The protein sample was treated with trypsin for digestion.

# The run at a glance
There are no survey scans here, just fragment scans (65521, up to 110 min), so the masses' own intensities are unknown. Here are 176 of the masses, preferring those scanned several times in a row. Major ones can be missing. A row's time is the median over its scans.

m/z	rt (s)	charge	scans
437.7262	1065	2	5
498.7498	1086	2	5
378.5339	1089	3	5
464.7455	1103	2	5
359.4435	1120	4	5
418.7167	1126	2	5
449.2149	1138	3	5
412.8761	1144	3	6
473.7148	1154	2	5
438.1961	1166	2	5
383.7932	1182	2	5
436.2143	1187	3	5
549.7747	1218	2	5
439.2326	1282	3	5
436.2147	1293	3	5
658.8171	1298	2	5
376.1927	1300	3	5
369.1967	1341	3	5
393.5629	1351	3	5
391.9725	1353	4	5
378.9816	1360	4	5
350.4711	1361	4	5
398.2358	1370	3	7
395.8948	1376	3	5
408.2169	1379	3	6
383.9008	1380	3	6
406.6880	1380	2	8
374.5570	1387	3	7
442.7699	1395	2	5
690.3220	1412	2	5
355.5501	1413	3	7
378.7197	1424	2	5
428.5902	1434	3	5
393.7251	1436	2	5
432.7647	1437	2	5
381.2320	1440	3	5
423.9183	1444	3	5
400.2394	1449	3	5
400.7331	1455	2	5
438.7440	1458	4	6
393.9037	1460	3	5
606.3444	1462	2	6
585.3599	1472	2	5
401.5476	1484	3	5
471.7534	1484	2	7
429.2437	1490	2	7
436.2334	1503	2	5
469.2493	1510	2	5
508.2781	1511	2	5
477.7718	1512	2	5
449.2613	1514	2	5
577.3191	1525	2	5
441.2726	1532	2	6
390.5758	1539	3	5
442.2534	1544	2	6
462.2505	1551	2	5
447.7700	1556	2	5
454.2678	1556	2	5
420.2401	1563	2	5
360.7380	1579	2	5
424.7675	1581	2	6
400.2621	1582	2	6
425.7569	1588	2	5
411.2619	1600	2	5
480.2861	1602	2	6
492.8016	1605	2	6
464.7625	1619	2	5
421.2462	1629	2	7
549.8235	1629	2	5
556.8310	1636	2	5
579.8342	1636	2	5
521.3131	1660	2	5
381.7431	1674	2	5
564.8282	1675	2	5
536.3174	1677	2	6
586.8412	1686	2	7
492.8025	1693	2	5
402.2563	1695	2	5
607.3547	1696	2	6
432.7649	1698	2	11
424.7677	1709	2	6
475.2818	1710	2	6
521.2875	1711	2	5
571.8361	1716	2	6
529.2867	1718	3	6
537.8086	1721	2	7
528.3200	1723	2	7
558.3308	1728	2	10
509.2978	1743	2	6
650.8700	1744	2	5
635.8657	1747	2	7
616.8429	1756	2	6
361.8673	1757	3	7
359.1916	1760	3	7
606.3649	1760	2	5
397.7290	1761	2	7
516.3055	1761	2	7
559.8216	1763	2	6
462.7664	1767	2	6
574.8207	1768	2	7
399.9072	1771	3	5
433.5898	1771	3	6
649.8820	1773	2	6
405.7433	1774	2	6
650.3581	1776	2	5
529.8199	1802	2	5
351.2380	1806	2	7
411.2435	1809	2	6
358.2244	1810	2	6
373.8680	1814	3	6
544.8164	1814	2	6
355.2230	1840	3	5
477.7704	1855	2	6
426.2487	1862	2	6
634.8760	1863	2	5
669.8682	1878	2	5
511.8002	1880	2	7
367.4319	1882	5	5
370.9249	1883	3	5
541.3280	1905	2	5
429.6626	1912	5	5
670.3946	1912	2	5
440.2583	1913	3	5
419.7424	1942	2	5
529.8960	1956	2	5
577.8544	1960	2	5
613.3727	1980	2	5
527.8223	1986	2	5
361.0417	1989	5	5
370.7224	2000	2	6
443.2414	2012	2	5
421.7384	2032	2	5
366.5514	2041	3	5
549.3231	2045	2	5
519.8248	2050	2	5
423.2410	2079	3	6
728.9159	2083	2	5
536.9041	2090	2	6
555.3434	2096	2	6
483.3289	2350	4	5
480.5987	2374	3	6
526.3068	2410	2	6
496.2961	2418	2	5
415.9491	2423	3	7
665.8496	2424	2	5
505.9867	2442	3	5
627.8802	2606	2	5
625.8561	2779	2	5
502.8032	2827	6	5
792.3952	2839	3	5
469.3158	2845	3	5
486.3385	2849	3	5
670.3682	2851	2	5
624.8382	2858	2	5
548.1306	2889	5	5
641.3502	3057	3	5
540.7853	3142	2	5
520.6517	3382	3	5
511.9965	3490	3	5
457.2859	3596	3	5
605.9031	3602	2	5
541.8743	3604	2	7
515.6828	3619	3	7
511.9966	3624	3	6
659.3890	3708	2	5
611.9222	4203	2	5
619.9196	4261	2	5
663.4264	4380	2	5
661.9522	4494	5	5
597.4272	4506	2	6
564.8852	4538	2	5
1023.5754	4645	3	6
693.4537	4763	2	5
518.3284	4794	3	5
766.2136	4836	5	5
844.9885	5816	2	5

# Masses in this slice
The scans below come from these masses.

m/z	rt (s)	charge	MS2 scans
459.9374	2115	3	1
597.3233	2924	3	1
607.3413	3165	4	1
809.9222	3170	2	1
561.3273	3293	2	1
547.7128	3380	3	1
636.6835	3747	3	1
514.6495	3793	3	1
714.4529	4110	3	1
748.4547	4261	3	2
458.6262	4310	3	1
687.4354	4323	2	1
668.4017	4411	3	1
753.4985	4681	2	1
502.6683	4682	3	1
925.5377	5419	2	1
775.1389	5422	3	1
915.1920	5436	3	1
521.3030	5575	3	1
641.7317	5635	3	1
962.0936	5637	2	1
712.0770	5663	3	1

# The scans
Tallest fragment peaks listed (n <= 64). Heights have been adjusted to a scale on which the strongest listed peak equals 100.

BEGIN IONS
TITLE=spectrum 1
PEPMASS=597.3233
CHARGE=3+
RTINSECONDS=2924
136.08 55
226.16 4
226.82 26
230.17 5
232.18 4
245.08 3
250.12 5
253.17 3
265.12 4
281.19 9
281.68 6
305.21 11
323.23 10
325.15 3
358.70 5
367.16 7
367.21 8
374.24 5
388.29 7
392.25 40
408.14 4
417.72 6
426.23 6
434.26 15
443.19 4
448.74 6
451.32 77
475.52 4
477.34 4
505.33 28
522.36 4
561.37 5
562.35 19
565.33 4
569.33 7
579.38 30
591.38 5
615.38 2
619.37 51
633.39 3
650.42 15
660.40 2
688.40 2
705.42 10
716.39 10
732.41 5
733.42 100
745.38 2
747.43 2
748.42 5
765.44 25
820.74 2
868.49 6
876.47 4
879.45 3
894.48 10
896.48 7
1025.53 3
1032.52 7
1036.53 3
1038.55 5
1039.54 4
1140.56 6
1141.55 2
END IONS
Explained peaks: 451.32 [y1], 226.16 [y1++], 579.38 [y2], 650.42 [y3], 765.44 [y4], 894.48 [y5], 392.25 [b1], 505.33 [b2], 619.37 [b3], 733.42 [b4], 896.48 [b5], 1025.53 [b6], 1140.56 [b7], 561.37 [y2-H2O], 562.35 [y2-NH3], 281.68 [y2-NH3++], 633.39 [y3-NH3], 747.43 [y4-H2O], 748.42 [y4-NH3], 876.47 [y5-H2O], 1039.54 [y6-H2O], 716.39 [b4-NH3], 879.45 [b5-NH3], 477.34 [a2], 591.38 [a3], 705.42 [a4], 868.49 [a5], 245.08 [int(ED)], 408.14 [int(YED)], 136.08 [imm Y], 305.21 [intact tag]
Peptide call: [TMTpro]-SLNNYEDAQK[TMTpro]
Reliability: 0.99
Other candidates: none found

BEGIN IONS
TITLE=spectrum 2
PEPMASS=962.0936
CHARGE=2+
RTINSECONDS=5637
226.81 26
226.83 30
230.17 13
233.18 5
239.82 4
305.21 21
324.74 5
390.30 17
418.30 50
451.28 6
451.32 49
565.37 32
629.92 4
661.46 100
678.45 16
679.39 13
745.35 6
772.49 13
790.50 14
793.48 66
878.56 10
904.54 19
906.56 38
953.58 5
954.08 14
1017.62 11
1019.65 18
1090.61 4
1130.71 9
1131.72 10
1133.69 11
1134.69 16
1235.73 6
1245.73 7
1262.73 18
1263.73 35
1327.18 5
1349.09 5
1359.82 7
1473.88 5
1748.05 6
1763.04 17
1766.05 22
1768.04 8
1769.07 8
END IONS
Explained peaks: 451.32 [y1], 661.46 [y3], 790.50 [y4], 904.54 [y5], 1017.62 [y6], 1130.71 [y7], 1245.73 [y8], 418.30 [b1], 565.37 [b2], 678.45 [b3], 793.48 [b4], 906.56 [b5], 1019.65 [b6], 1133.69 [b7], 1262.73 [b8], 772.49 [y4-H2O], 390.30 [a1], 878.56 [a5], 953.58 [parent-NH3++], 305.21 [intact tag], 1131.72 [y7 isotope]
Peptide call: [TMTpro]-LFLDILNEPLK[TMTpro]
Reliability: 0.65
Other candidates: [TMTpro]-LFLDLLNEPLK[TMTpro], probability 0.35

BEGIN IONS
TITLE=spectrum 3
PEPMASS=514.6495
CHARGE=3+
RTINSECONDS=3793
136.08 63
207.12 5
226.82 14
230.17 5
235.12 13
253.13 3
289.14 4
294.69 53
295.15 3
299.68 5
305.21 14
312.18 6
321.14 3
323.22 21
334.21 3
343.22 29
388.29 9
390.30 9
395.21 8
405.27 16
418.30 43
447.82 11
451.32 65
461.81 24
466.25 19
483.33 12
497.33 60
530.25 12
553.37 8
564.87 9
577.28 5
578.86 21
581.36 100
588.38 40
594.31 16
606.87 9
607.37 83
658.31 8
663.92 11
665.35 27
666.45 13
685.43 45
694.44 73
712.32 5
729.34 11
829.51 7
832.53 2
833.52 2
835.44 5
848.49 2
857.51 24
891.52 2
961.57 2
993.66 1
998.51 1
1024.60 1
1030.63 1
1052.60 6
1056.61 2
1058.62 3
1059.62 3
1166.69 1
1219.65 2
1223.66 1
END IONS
Explained peaks: 451.32 [y1], 588.38 [y2], 294.69 [y2++], 685.43 [y3], 343.22 [y3++], 848.49 [y4], 961.57 [y5], 418.30 [b1], 581.36 [b2], 694.44 [b3], 857.51 [b4], 390.30 [a1], 553.37 [a2], 666.45 [a3], 829.51 [a4], 207.12 [int(PH-CO)], 235.12 [int(PH)], 136.08 [imm Y], 305.21 [intact tag]
Peptide call: [TMTpro]-LYIYPHK[TMTpro]
Reliability: 0.99
Other candidates: none found

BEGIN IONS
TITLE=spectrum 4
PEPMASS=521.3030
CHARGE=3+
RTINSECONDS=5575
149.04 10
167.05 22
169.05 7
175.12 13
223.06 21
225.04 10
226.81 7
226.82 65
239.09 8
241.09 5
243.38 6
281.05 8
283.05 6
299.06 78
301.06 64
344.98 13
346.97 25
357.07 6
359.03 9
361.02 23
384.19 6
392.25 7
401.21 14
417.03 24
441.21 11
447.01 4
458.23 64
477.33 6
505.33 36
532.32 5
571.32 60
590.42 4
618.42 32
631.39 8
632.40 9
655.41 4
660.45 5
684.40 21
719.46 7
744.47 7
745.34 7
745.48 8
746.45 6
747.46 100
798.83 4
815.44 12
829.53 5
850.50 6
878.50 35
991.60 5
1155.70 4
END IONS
Explained peaks: 175.12 [y1], 401.21 [y3], 458.23 [y4], 571.32 [y5], 684.40 [y6], 815.44 [y7], 392.25 [b1], 505.33 [b2], 618.42 [b3], 747.46 [b4], 878.50 [b5], 384.19 [y3-NH3], 441.21 [y4-NH3], 477.33 [a2], 590.42 [a3], 719.46 [a4], 850.50 [a5]
Peptide call: [TMTpro]-SLLEMILGPER
Reliability: 0.99
Other candidates: none found

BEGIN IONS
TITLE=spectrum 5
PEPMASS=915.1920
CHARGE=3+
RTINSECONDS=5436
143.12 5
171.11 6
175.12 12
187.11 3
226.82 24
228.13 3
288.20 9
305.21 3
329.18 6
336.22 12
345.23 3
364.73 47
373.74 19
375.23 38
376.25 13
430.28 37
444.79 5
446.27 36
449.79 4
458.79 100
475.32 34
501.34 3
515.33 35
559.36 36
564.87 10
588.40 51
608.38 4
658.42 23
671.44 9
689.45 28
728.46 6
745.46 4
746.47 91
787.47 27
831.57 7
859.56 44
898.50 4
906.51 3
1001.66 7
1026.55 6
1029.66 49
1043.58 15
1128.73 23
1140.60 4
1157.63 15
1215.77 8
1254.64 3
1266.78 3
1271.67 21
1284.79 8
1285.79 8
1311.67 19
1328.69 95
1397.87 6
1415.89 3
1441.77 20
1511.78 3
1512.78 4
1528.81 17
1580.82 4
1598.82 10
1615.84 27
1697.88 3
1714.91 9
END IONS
Explained peaks: 175.12 [y1], 288.20 [y2], 375.23 [y3], 446.27 [y4], 559.36 [y5], 658.42 [y6], 787.47 [y7], 1043.58 [y9], 1157.63 [y10], 1271.67 [y11], 1328.69 [y12], 1441.77 [y13], 1528.81 [y14], 1615.84 [y15], 1714.91 [y16], 376.25 [b1], 475.32 [b2], 588.40 [b3], 689.45 [b4], 746.47 [b5], 859.56 [b6], 1029.66 [b8], 1128.73 [b9], 1215.77 [b10], 1415.89 [b12], 898.50 [y8-NH3], 1026.55 [y9-NH3], 1140.60 [y10-NH3], 1254.64 [y11-NH3], 1311.67 [y12-NH3], 1511.78 [y14-NH3], 1598.82 [y15-NH3], 1697.88 [y16-NH3], 671.44 [b4-H2O], 728.46 [b5-H2O], 1284.79 [b11-H2O], 1397.87 [b12-H2O], 1001.66 [a8], 143.12 [int(GL-CO)], 171.11 [int(GL)], 187.11 [int(VS)], 228.13 [int(GLG)], 329.18 [int(TGLG)], 305.21 [intact tag], 1285.79 [b11-H2O isotope], 1512.78 [y14-NH3 isotope]
Peptide call: [TMTpro]-AVITGLGIVSSIGNNQQEVLASLR
Reliability: 0.99
Other candidates: none found

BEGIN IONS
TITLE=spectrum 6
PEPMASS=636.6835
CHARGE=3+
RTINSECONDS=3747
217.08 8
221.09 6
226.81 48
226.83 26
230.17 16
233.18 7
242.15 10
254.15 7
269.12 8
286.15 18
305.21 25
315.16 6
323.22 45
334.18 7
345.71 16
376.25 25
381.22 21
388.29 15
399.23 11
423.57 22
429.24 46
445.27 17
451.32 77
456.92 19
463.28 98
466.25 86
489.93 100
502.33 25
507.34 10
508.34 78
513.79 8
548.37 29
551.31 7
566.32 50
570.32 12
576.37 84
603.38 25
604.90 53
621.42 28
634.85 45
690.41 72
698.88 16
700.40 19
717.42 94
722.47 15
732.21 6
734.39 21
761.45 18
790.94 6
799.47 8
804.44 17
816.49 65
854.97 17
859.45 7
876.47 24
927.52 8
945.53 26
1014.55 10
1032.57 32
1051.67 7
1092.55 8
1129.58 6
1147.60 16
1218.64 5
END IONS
Explained peaks: 502.33 [y4], 603.38 [y5], 717.42 [y6], 816.49 [y7], 945.53 [y8], 1032.57 [y9], 1147.60 [y10], 1218.64 [y11], 376.25 [b1], 463.28 [b2], 576.37 [b3], 690.41 [b4], 761.45 [b5], 876.47 [b6], 1092.55 [b8], 700.40 [y6-NH3], 799.47 [y7-NH3], 927.52 [y8-H2O], 1014.55 [y9-H2O], 1129.58 [y10-H2O], 445.27 [b2-H2O], 859.45 [b6-NH3], 548.37 [a3], 217.08 [int(SE)], 315.16 [int(SLN)], 305.21 [intact tag]
Peptide call: [TMTpro]-ASLNADSEVNTTLIR
Reliability: 0.99
Other candidates: none found

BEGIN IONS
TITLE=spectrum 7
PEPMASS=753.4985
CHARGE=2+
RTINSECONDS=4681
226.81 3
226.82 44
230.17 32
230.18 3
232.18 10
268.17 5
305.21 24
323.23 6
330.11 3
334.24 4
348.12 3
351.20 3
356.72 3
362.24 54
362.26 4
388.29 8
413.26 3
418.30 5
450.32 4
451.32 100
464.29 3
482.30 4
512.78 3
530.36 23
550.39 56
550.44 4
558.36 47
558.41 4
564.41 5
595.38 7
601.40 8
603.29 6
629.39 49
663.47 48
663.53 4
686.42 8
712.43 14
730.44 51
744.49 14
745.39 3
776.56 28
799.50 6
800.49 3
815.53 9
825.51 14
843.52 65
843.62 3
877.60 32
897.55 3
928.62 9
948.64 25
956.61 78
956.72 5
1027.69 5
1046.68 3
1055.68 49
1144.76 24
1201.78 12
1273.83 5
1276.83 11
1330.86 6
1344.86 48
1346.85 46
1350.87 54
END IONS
Explained peaks: 451.32 [y1], 550.39 [y2], 663.47 [y3], 776.56 [y4], 877.60 [y5], 948.64 [y6], 1144.76 [y8], 362.24 [b1], 558.36 [b3], 629.39 [b4], 730.44 [b5], 843.52 [b6], 956.61 [b7], 1055.68 [b8], 712.43 [b5-H2O], 825.51 [b6-H2O], 334.24 [a1], 530.36 [a3], 601.40 [a4], 815.53 [a6], 744.49 [parent-H2O++], 268.17 [int(PVA)], 482.30 [int(PVATL)], 595.38 [int(PVATLL)], 305.21 [intact tag]
Peptide call: [TMTpro]-GPVATLLVK[TMTpro]
Reliability: 0.99
Other candidates: none found

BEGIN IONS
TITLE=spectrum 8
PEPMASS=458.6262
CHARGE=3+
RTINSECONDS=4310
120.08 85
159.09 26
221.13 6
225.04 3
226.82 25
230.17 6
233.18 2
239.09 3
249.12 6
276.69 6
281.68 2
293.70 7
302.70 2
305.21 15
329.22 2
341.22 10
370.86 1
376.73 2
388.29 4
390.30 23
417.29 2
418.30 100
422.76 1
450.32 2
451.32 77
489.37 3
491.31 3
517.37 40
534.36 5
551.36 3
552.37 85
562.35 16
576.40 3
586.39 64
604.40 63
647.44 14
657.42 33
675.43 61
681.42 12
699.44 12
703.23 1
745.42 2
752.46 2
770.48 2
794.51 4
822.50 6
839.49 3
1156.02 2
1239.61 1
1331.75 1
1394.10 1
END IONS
Explained peaks: 451.32 [y1], 552.37 [y2], 276.69 [y2++], 699.44 [y3], 770.48 [y4], 418.30 [b1], 517.37 [b2], 604.40 [b3], 675.43 [b4], 822.50 [b5], 534.36 [y2-H2O], 681.42 [y3-H2O], 341.22 [y3-H2O++], 752.46 [y4-H2O], 376.73 [y4-H2O++], 839.49 [y5-H2O], 586.39 [b3-H2O], 657.42 [b4-H2O], 390.30 [a1], 489.37 [a2], 576.40 [a3], 647.44 [a4], 794.51 [a5], 221.13 [int(FT-CO)], 249.12 [int(FT)], 120.08 [imm F], 305.21 [intact tag]
Peptide call: [TMTpro]-IVSAFTK[TMTpro]
Reliability: 0.98
Other candidates: none found

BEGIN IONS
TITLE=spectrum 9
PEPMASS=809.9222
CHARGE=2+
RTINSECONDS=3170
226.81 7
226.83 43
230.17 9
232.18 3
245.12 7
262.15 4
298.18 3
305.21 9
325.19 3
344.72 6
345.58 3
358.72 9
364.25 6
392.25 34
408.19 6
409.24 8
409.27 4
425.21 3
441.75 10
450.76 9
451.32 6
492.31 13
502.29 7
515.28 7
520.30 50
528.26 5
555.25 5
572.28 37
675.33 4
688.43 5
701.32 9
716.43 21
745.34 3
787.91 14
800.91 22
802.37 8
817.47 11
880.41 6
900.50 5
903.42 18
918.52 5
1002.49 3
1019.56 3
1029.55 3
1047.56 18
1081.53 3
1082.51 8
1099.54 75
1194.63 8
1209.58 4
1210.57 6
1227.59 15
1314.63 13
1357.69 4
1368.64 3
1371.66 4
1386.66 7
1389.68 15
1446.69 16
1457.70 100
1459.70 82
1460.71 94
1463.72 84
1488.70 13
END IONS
Explained peaks: 262.15 [y2], 425.21 [y3], 572.28 [y4], 701.32 [y5], 802.37 [y6], 903.42 [y7], 1002.49 [y8], 1099.54 [y9], 1227.59 [y10], 392.25 [b1], 520.30 [b2], 716.43 [b4], 817.47 [b5], 918.52 [b6], 1047.56 [b7], 1194.63 [b8], 1357.69 [b9], 245.12 [y2-NH3], 408.19 [y3-NH3], 555.25 [y4-NH3], 1081.53 [y9-H2O], 1082.51 [y9-NH3], 1209.58 [y10-H2O], 1210.57 [y10-NH3], 502.29 [b2-H2O], 900.50 [b6-H2O], 1029.55 [b7-H2O], 364.25 [a1], 492.31 [a2], 688.43 [a4], 1019.56 [a7], 800.91 [parent-H2O++], 298.18 [int(PVT)], 325.19 [int(QPV)], 528.26 [int(PVTTE)], 675.33 [int(PVTTEF)], 305.21 [intact tag]
Peptide call: [TMTpro]-SQPVTTEFYSR
Reliability: 0.99
Other candidates: none found

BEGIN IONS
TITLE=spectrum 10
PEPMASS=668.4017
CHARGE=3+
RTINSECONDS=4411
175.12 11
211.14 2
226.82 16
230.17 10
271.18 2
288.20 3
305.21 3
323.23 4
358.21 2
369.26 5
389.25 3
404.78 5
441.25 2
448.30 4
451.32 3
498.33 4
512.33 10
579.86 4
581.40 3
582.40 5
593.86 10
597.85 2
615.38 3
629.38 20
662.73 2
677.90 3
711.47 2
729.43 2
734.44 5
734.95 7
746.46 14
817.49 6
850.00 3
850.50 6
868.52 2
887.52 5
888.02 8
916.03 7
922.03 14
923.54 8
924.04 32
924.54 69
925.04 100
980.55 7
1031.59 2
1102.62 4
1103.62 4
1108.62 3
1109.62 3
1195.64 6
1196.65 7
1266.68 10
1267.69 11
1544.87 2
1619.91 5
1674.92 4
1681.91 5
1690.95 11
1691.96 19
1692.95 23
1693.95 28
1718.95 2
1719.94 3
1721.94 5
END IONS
Explained peaks: 175.12 [y1], 288.20 [y2], 389.25 [y3], 746.46 [y6], 817.49 [y7], 980.55 [y8], 1108.62 [y9], 1195.64 [y10], 1266.68 [y11], 369.26 [b1++], 404.78 [b2++], 448.30 [b3++], 512.33 [b4++], 593.86 [b5++], 629.38 [b6++], 677.90 [b7++], 734.44 [b8++], 271.18 [y2-NH3], 729.43 [y6-NH3], 662.73 [parent-NH3+++], 358.21 [int(PLF)], 305.21 [intact tag], 734.95 [b8++ isotope], 1109.62 [y9 isotope], 1196.65 [y10 isotope], 1267.69 [y11 isotope]
Peptide call: [TMTpro]-K[TMTpro]ASQYAPLFTLR
Reliability: 0.99
Other candidates: none found

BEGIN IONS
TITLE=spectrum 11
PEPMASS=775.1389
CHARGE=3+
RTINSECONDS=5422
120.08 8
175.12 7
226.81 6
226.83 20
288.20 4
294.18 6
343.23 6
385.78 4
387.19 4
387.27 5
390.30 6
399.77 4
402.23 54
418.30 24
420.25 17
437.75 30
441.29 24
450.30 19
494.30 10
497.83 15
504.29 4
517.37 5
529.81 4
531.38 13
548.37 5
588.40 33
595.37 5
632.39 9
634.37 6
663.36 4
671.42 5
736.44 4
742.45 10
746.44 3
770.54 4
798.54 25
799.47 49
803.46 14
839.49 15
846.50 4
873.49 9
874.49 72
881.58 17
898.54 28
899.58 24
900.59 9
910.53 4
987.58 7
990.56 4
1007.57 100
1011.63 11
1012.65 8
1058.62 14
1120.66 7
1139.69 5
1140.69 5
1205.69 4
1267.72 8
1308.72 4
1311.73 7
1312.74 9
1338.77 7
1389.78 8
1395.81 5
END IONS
Explained peaks: 175.12 [y1], 288.20 [y2], 387.27 [y3], 671.42 [y6], 742.45 [y7], 799.47 [y8], 898.54 [y9], 1011.63 [y10], 1139.69 [y12], 1311.73 [y14], 418.30 [b1], 531.38 [b2], 588.40 [b3], 798.54 [b5], 899.58 [b6], 881.58 [b6-H2O], 390.30 [a1], 770.54 [a5], 387.19 [int(TIGD)], 1140.69 [y12 isotope], 1312.74 [y14 isotope]
Peptide call: [TMTpro]-ILGPITIGDGALVGANAVVIR
Reliability: 0.99
Other candidates: none found

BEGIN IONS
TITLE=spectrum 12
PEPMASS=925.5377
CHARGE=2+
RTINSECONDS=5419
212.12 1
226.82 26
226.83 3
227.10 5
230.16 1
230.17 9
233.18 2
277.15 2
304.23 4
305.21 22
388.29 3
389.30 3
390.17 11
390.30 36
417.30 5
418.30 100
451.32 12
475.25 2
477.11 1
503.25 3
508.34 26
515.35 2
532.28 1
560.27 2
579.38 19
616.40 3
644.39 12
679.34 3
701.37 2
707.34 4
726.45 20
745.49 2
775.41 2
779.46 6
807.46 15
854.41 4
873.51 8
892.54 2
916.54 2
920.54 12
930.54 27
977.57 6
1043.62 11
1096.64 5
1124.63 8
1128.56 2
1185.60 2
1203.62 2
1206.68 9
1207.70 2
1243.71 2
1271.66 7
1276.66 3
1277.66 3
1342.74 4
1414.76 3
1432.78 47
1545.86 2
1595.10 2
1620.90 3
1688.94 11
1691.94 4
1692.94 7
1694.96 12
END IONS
Explained peaks: 451.32 [y1], 508.34 [y2], 579.38 [y3], 726.45 [y4], 873.51 [y5], 930.54 [y6], 1043.62 [y7], 1206.68 [y8], 1432.78 [y10], 418.30 [b1], 515.35 [b2], 644.39 [b3], 807.46 [b4], 920.54 [b5], 977.57 [b6], 1124.63 [b7], 1342.74 [b9], 1414.76 [y10-H2O], 390.30 [a1], 616.40 [a3], 779.46 [a4], 892.54 [a5], 1096.64 [a7], 916.54 [parent-H2O++], 227.10 [int(PE)], 277.15 [int(YL)], 390.17 [int(PEY)], 503.25 [int(PEYL)], 560.27 [int(PEYLG)], 707.34 [int(PEYLGF)], 305.21 [intact tag]
Peptide call: [TMTpro]-LPEYLGFFAGK[TMTpro]
Reliability: 0.99
Other candidates: none found

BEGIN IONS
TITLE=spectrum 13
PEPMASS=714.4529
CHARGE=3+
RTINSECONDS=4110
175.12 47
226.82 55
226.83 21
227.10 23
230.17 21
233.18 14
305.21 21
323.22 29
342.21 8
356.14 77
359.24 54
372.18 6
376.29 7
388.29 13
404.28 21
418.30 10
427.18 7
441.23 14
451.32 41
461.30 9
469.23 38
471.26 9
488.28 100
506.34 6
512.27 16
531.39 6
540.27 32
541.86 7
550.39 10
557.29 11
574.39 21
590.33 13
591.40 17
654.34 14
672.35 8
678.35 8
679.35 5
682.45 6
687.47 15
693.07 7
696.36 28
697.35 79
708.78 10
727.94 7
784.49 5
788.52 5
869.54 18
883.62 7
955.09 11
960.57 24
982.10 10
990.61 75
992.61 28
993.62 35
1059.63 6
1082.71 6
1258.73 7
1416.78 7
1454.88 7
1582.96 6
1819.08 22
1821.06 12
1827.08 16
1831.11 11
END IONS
Explained peaks: 451.32 [y1], 883.62 [y2], 506.34 [y3++], 1082.71 [y4], 541.86 [y4++], 591.40 [y5++], 1454.88 [y8], 727.94 [y8++], 784.49 [y9++], 869.54 [y11++], 404.28 [b1], 461.30 [b2], 574.39 [b3], 687.47 [b4], 788.52 [b5], 960.57 [b7], 1059.63 [b8], 1258.73 [b10], 376.29 [a1], 708.78 [parent-NH3+++], 305.21 [intact tag]
Peptide call: [TMTpro]-VGLLTGDVAQK[TMTpro]K[TMTpro]
Reliability: 0.99
Other candidates: none found

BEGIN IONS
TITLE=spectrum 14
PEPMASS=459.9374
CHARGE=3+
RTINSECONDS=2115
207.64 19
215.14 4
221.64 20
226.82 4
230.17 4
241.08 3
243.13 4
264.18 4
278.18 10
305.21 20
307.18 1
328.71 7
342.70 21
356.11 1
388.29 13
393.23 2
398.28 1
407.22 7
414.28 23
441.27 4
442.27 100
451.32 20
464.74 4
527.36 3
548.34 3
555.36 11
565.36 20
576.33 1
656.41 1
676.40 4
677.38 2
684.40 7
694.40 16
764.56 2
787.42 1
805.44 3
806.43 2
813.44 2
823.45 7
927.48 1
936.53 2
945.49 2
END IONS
Explained peaks: 451.32 [y1], 694.40 [y3], 823.45 [y4], 936.53 [y5], 442.27 [b4], 221.64 [b4++], 555.36 [b5], 278.18 [b5++], 684.40 [b6], 342.70 [b6++], 927.48 [b8], 676.40 [y3-H2O], 677.38 [y3-NH3], 805.44 [y4-H2O], 806.43 [y4-NH3], 414.28 [a4], 527.36 [a5], 656.41 [a6], 215.14 [int(LE-CO)], 243.13 [int(LE)], 305.21 [intact tag]
Peptide call: VVRSLEDQK[TMTpro]
Reliability: 0.85
Other candidates: none found

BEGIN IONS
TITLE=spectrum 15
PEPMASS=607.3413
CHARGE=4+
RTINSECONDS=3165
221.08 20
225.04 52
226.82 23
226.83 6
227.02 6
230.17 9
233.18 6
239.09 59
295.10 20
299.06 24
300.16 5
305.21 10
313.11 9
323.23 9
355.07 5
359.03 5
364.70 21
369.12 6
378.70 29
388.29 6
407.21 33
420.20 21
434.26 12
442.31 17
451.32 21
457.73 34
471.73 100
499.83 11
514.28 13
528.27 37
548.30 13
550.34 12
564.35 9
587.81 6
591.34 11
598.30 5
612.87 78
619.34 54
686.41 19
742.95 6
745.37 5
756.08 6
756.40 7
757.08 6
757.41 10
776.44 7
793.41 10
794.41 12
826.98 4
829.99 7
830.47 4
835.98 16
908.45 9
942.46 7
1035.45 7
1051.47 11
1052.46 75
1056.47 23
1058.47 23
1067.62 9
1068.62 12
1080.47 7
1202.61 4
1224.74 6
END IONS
Explained peaks: 451.32 [y1], 442.31 [y2++], 499.83 [y3++], 564.35 [y4++], 1224.74 [y5], 612.87 [y5++], 686.41 [y6++], 742.95 [y7++], 835.98 [y9++], 434.26 [b1], 548.30 [b2], 619.34 [b3], 756.40 [b4], 378.70 [b4++], 407.21 [b5++], 942.46 [b6], 471.73 [b6++], 528.27 [b7++], 1202.61 [b8], 826.98 [y9-H2O++], 591.34 [a3], 300.16 [int(GEL)], 305.21 [intact tag]
Peptide call: [TMTpro]-ENAHGELFPEDK[TMTpro]K[TMTpro]
Reliability: 0.99
Other candidates: none found

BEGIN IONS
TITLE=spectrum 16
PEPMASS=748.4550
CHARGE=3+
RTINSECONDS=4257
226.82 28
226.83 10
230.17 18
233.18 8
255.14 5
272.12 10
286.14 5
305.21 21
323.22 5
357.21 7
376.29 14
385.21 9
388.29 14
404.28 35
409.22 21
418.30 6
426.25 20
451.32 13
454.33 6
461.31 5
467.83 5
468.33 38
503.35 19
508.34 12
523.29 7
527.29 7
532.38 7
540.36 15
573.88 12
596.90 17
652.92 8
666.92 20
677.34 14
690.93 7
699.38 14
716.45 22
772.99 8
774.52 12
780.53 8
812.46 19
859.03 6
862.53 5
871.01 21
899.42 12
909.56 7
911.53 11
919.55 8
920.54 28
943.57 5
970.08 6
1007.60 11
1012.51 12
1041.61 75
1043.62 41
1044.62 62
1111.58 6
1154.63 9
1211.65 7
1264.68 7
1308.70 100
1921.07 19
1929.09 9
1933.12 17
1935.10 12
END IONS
Explained peaks: 426.25 [y4], 527.29 [y5], 699.38 [y7], 812.46 [y8], 911.53 [y9], 1154.63 [y11], 1211.65 [y12], 1308.70 [y13], 871.01 [y14++], 920.54 [y15++], 404.28 [b1], 503.35 [b2], 468.33 [b3++], 573.88 [b6++], 666.92 [b7++], 716.45 [b8++], 772.99 [b9++], 859.03 [b11++], 909.56 [b12++], 255.14 [y2-NH3], 409.22 [y4-NH3], 508.34 [b4-NH3++], 376.29 [a1], 532.38 [int(VK[TMTpro])], 305.21 [intact tag]
Peptide call: [TMTpro]-VVK[TMTpro]PGGWVITATPGPR
Reliability: 0.99
Other candidates: none found

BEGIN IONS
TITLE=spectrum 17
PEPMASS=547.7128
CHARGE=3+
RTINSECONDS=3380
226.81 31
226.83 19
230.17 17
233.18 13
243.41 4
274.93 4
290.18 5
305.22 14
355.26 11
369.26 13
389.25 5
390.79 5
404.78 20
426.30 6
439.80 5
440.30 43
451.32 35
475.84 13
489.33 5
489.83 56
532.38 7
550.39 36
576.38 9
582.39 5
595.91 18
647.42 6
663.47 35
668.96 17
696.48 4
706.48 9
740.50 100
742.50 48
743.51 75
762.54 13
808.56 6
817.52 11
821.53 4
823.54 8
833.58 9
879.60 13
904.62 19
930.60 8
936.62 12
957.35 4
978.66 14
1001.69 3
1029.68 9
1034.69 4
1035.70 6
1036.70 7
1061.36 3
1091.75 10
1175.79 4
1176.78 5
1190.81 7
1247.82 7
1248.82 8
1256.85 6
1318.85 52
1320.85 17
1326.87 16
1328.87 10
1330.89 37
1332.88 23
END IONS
Explained peaks: 451.32 [y1], 550.39 [y2], 663.47 [y3], 762.54 [y4], 833.58 [y5], 904.62 [y6], 369.26 [b1++], 808.56 [b2], 404.78 [b2++], 879.60 [b3], 440.30 [b3++], 978.66 [b4], 489.83 [b4++], 1091.75 [b5], 1190.81 [b6], 595.91 [b6++], 532.38 [y2-H2O], 305.22 [intact tag]
Peptide call: [TMTpro]-K[TMTpro]AAVLVK[TMTpro]
Reliability: 0.99
Other candidates: none found

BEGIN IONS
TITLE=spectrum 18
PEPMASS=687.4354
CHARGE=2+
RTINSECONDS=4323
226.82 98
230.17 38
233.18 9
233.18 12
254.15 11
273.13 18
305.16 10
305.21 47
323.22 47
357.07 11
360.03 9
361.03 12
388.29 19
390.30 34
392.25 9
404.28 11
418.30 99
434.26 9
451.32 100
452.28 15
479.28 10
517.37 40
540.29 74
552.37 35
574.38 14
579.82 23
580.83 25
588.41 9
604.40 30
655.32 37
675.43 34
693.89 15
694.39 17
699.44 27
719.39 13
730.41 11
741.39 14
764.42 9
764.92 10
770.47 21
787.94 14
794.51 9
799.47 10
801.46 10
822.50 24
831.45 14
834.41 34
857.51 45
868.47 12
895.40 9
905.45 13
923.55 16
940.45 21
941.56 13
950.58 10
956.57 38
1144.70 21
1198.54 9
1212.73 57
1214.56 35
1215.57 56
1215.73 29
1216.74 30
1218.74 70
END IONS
Same neutral mass as scan 8, in a different charge state and at about the same time. Recurring here: scan 8's b2, b3, b4, b5, y1, y2, y3 and y4.
Explained peaks: 451.32 [y1], 552.37 [y2], 699.44 [y3], 770.47 [y4], 857.51 [y5], 956.57 [y6], 418.30 [b1], 517.37 [b2], 604.40 [b3], 675.43 [b4], 822.50 [b5], 923.55 [b6], 390.30 [a1], 794.51 [a5], 305.21 [intact tag]
Peptide call: [TMTpro]-IVSAFTK[TMTpro]
Reliability: 0.99
Other candidates: none found

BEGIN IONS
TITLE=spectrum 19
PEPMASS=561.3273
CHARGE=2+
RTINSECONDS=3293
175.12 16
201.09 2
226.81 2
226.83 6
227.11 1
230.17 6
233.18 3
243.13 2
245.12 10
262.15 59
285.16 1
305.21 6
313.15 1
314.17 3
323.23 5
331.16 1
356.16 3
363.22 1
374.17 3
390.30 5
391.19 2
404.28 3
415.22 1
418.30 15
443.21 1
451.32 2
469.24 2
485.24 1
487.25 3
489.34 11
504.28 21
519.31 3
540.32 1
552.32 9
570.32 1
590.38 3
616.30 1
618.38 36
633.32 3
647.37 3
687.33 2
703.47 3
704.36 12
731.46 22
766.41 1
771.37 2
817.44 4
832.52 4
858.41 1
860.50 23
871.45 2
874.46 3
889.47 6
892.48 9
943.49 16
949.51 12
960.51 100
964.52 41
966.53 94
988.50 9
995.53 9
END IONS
Explained peaks: 175.12 [y1], 262.15 [y2], 391.19 [y3], 504.28 [y4], 633.32 [y5], 704.36 [y6], 418.30 [b1], 489.34 [b2], 618.38 [b3], 731.46 [b4], 860.50 [b5], 245.12 [y2-NH3], 374.17 [y3-NH3], 487.25 [y4-NH3], 616.30 [y5-NH3], 687.33 [y6-NH3], 390.30 [a1], 590.38 [a3], 703.47 [a4], 552.32 [parent-H2O++], 201.09 [int(AE)], 243.13 [int(EL)], 314.17 [int(AEL)], 443.21 [int(AELE)], 305.21 [intact tag]
Peptide call: [TMTpro]-LAELESR
Reliability: 0.99
Other candidates: none found

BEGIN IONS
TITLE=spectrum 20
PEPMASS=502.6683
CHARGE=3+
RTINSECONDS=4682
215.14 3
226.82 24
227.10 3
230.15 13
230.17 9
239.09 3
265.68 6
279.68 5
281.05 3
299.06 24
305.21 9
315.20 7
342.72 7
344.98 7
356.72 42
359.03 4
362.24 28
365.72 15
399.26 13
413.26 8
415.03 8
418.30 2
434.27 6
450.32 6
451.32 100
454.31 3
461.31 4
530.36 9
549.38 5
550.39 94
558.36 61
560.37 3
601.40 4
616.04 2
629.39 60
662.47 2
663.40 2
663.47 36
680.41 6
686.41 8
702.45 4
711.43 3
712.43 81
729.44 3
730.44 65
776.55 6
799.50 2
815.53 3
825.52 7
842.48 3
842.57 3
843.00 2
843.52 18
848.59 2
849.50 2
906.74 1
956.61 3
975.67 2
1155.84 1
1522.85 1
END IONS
Same neutral mass as scan 7, at another charge and at about the same time. The peaks in common include that scan's b4, b5, b6, b7, y1, y2, y3 and y4.
Explained peaks: 451.32 [y1], 550.39 [y2], 663.47 [y3], 776.55 [y4], 362.24 [b1], 558.36 [b3], 629.39 [b4], 730.44 [b5], 843.52 [b6], 956.61 [b7], 712.43 [b5-H2O], 825.52 [b6-H2O], 530.36 [a3], 601.40 [a4], 702.45 [a5], 815.53 [a6], 215.14 [int(TL)], 305.21 [intact tag]
Peptide call: [TMTpro]-GPVATLLVK[TMTpro]
Reliability: 0.99
Other candidates: none found

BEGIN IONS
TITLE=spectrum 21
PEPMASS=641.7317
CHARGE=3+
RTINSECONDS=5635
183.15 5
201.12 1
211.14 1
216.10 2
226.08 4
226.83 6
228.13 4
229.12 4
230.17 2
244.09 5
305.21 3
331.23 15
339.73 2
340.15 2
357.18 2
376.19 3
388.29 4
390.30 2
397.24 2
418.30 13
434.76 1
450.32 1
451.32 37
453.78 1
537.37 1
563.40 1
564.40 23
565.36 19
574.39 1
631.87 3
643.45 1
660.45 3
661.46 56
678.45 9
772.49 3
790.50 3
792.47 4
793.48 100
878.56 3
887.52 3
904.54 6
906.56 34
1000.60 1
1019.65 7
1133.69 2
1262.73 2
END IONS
Explained peaks: 451.32 [y1], 564.40 [y2], 661.46 [y3], 331.23 [y3++], 790.50 [y4], 904.54 [y5], 418.30 [b1], 565.36 [b2], 678.45 [b3], 793.48 [b4], 906.56 [b5], 1019.65 [b6], 1133.69 [b7], 1262.73 [b8], 643.45 [y3-H2O], 772.49 [y4-H2O], 887.52 [y5-NH3], 1000.60 [y6-NH3], 390.30 [a1], 537.37 [a2], 878.56 [a5], 183.15 [int(PL-CO)], 201.12 [int(LD-CO)], 211.14 [int(PL)], 216.10 [int(NE-CO)], 226.08 [int(NE-H2O)], 228.13 [int(LN)], 229.12 [int(LD)], 244.09 [int(NE)], 357.18 [int(LNE)], 376.19 [int(FLD)], 305.21 [intact tag]
Peptide call: [TMTpro]-LFLDILNEPLK[TMTpro]
Reliability: 0.65
Other candidates: [TMTpro]-LFLDLLNEPLK[TMTpro], probability 0.35

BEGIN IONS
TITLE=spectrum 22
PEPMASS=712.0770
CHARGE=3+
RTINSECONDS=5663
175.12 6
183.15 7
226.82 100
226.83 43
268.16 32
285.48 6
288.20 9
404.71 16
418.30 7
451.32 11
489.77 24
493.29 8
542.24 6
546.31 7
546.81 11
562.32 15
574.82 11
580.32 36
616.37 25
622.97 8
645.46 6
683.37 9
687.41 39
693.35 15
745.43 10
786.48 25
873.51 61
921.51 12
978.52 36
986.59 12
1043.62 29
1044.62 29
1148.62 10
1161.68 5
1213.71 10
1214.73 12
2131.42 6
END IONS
Explained peaks: 175.12 [y1], 288.20 [y2], 616.37 [y5], 687.41 [y6], 786.48 [y7], 873.51 [y8], 986.59 [y9], 1043.62 [y10], 1213.71 [y12], 493.29 [b2], 580.32 [b3], 921.51 [b6], 978.52 [b7], 1148.62 [b9], 562.32 [b3-H2O], 693.35 [b4-H2O], 268.16 [int(PLG)], 1044.62 [y10 isotope]
Peptide call: [TMTpro]-STSMPLGLGLSVASQILR
Reliability: 0.99
Other candidates: none found

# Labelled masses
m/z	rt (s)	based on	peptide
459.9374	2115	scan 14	VVRSLEDQK[TMTpro]
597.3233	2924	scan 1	[TMTpro]-SLNNYEDAQK[TMTpro]
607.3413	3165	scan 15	[TMTpro]-ENAHGELFPEDK[TMTpro]K[TMTpro]
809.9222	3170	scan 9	[TMTpro]-SQPVTTEFYSR
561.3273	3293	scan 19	[TMTpro]-LAELESR
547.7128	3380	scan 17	[TMTpro]-K[TMTpro]AAVLVK[TMTpro]
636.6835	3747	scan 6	[TMTpro]-ASLNADSEVNTTLIR
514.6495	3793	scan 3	[TMTpro]-LYIYPHK[TMTpro]
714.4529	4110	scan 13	[TMTpro]-VGLLTGDVAQK[TMTpro]K[TMTpro]
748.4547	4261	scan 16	[TMTpro]-VVK[TMTpro]PGGWVITATPGPR
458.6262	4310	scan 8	[TMTpro]-IVSAFTK[TMTpro]
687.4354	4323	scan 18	[TMTpro]-IVSAFTK[TMTpro]
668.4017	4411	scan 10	[TMTpro]-K[TMTpro]ASQYAPLFTLR
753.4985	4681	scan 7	[TMTpro]-GPVATLLVK[TMTpro]
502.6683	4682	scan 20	[TMTpro]-GPVATLLVK[TMTpro]
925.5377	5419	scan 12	[TMTpro]-LPEYLGFFAGK[TMTpro]
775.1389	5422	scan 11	[TMTpro]-ILGPITIGDGALVGANAVVIR
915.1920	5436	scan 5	[TMTpro]-AVITGLGIVSSIGNNQQEVLASLR
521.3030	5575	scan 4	[TMTpro]-SLLEMILGPER
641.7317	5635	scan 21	[TMTpro]-LFLDILNEPLK[TMTpro] (I or L uncertain)
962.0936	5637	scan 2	[TMTpro]-LFLDILNEPLK[TMTpro] (I or L uncertain)
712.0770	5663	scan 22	[TMTpro]-STSMPLGLGLSVASQILR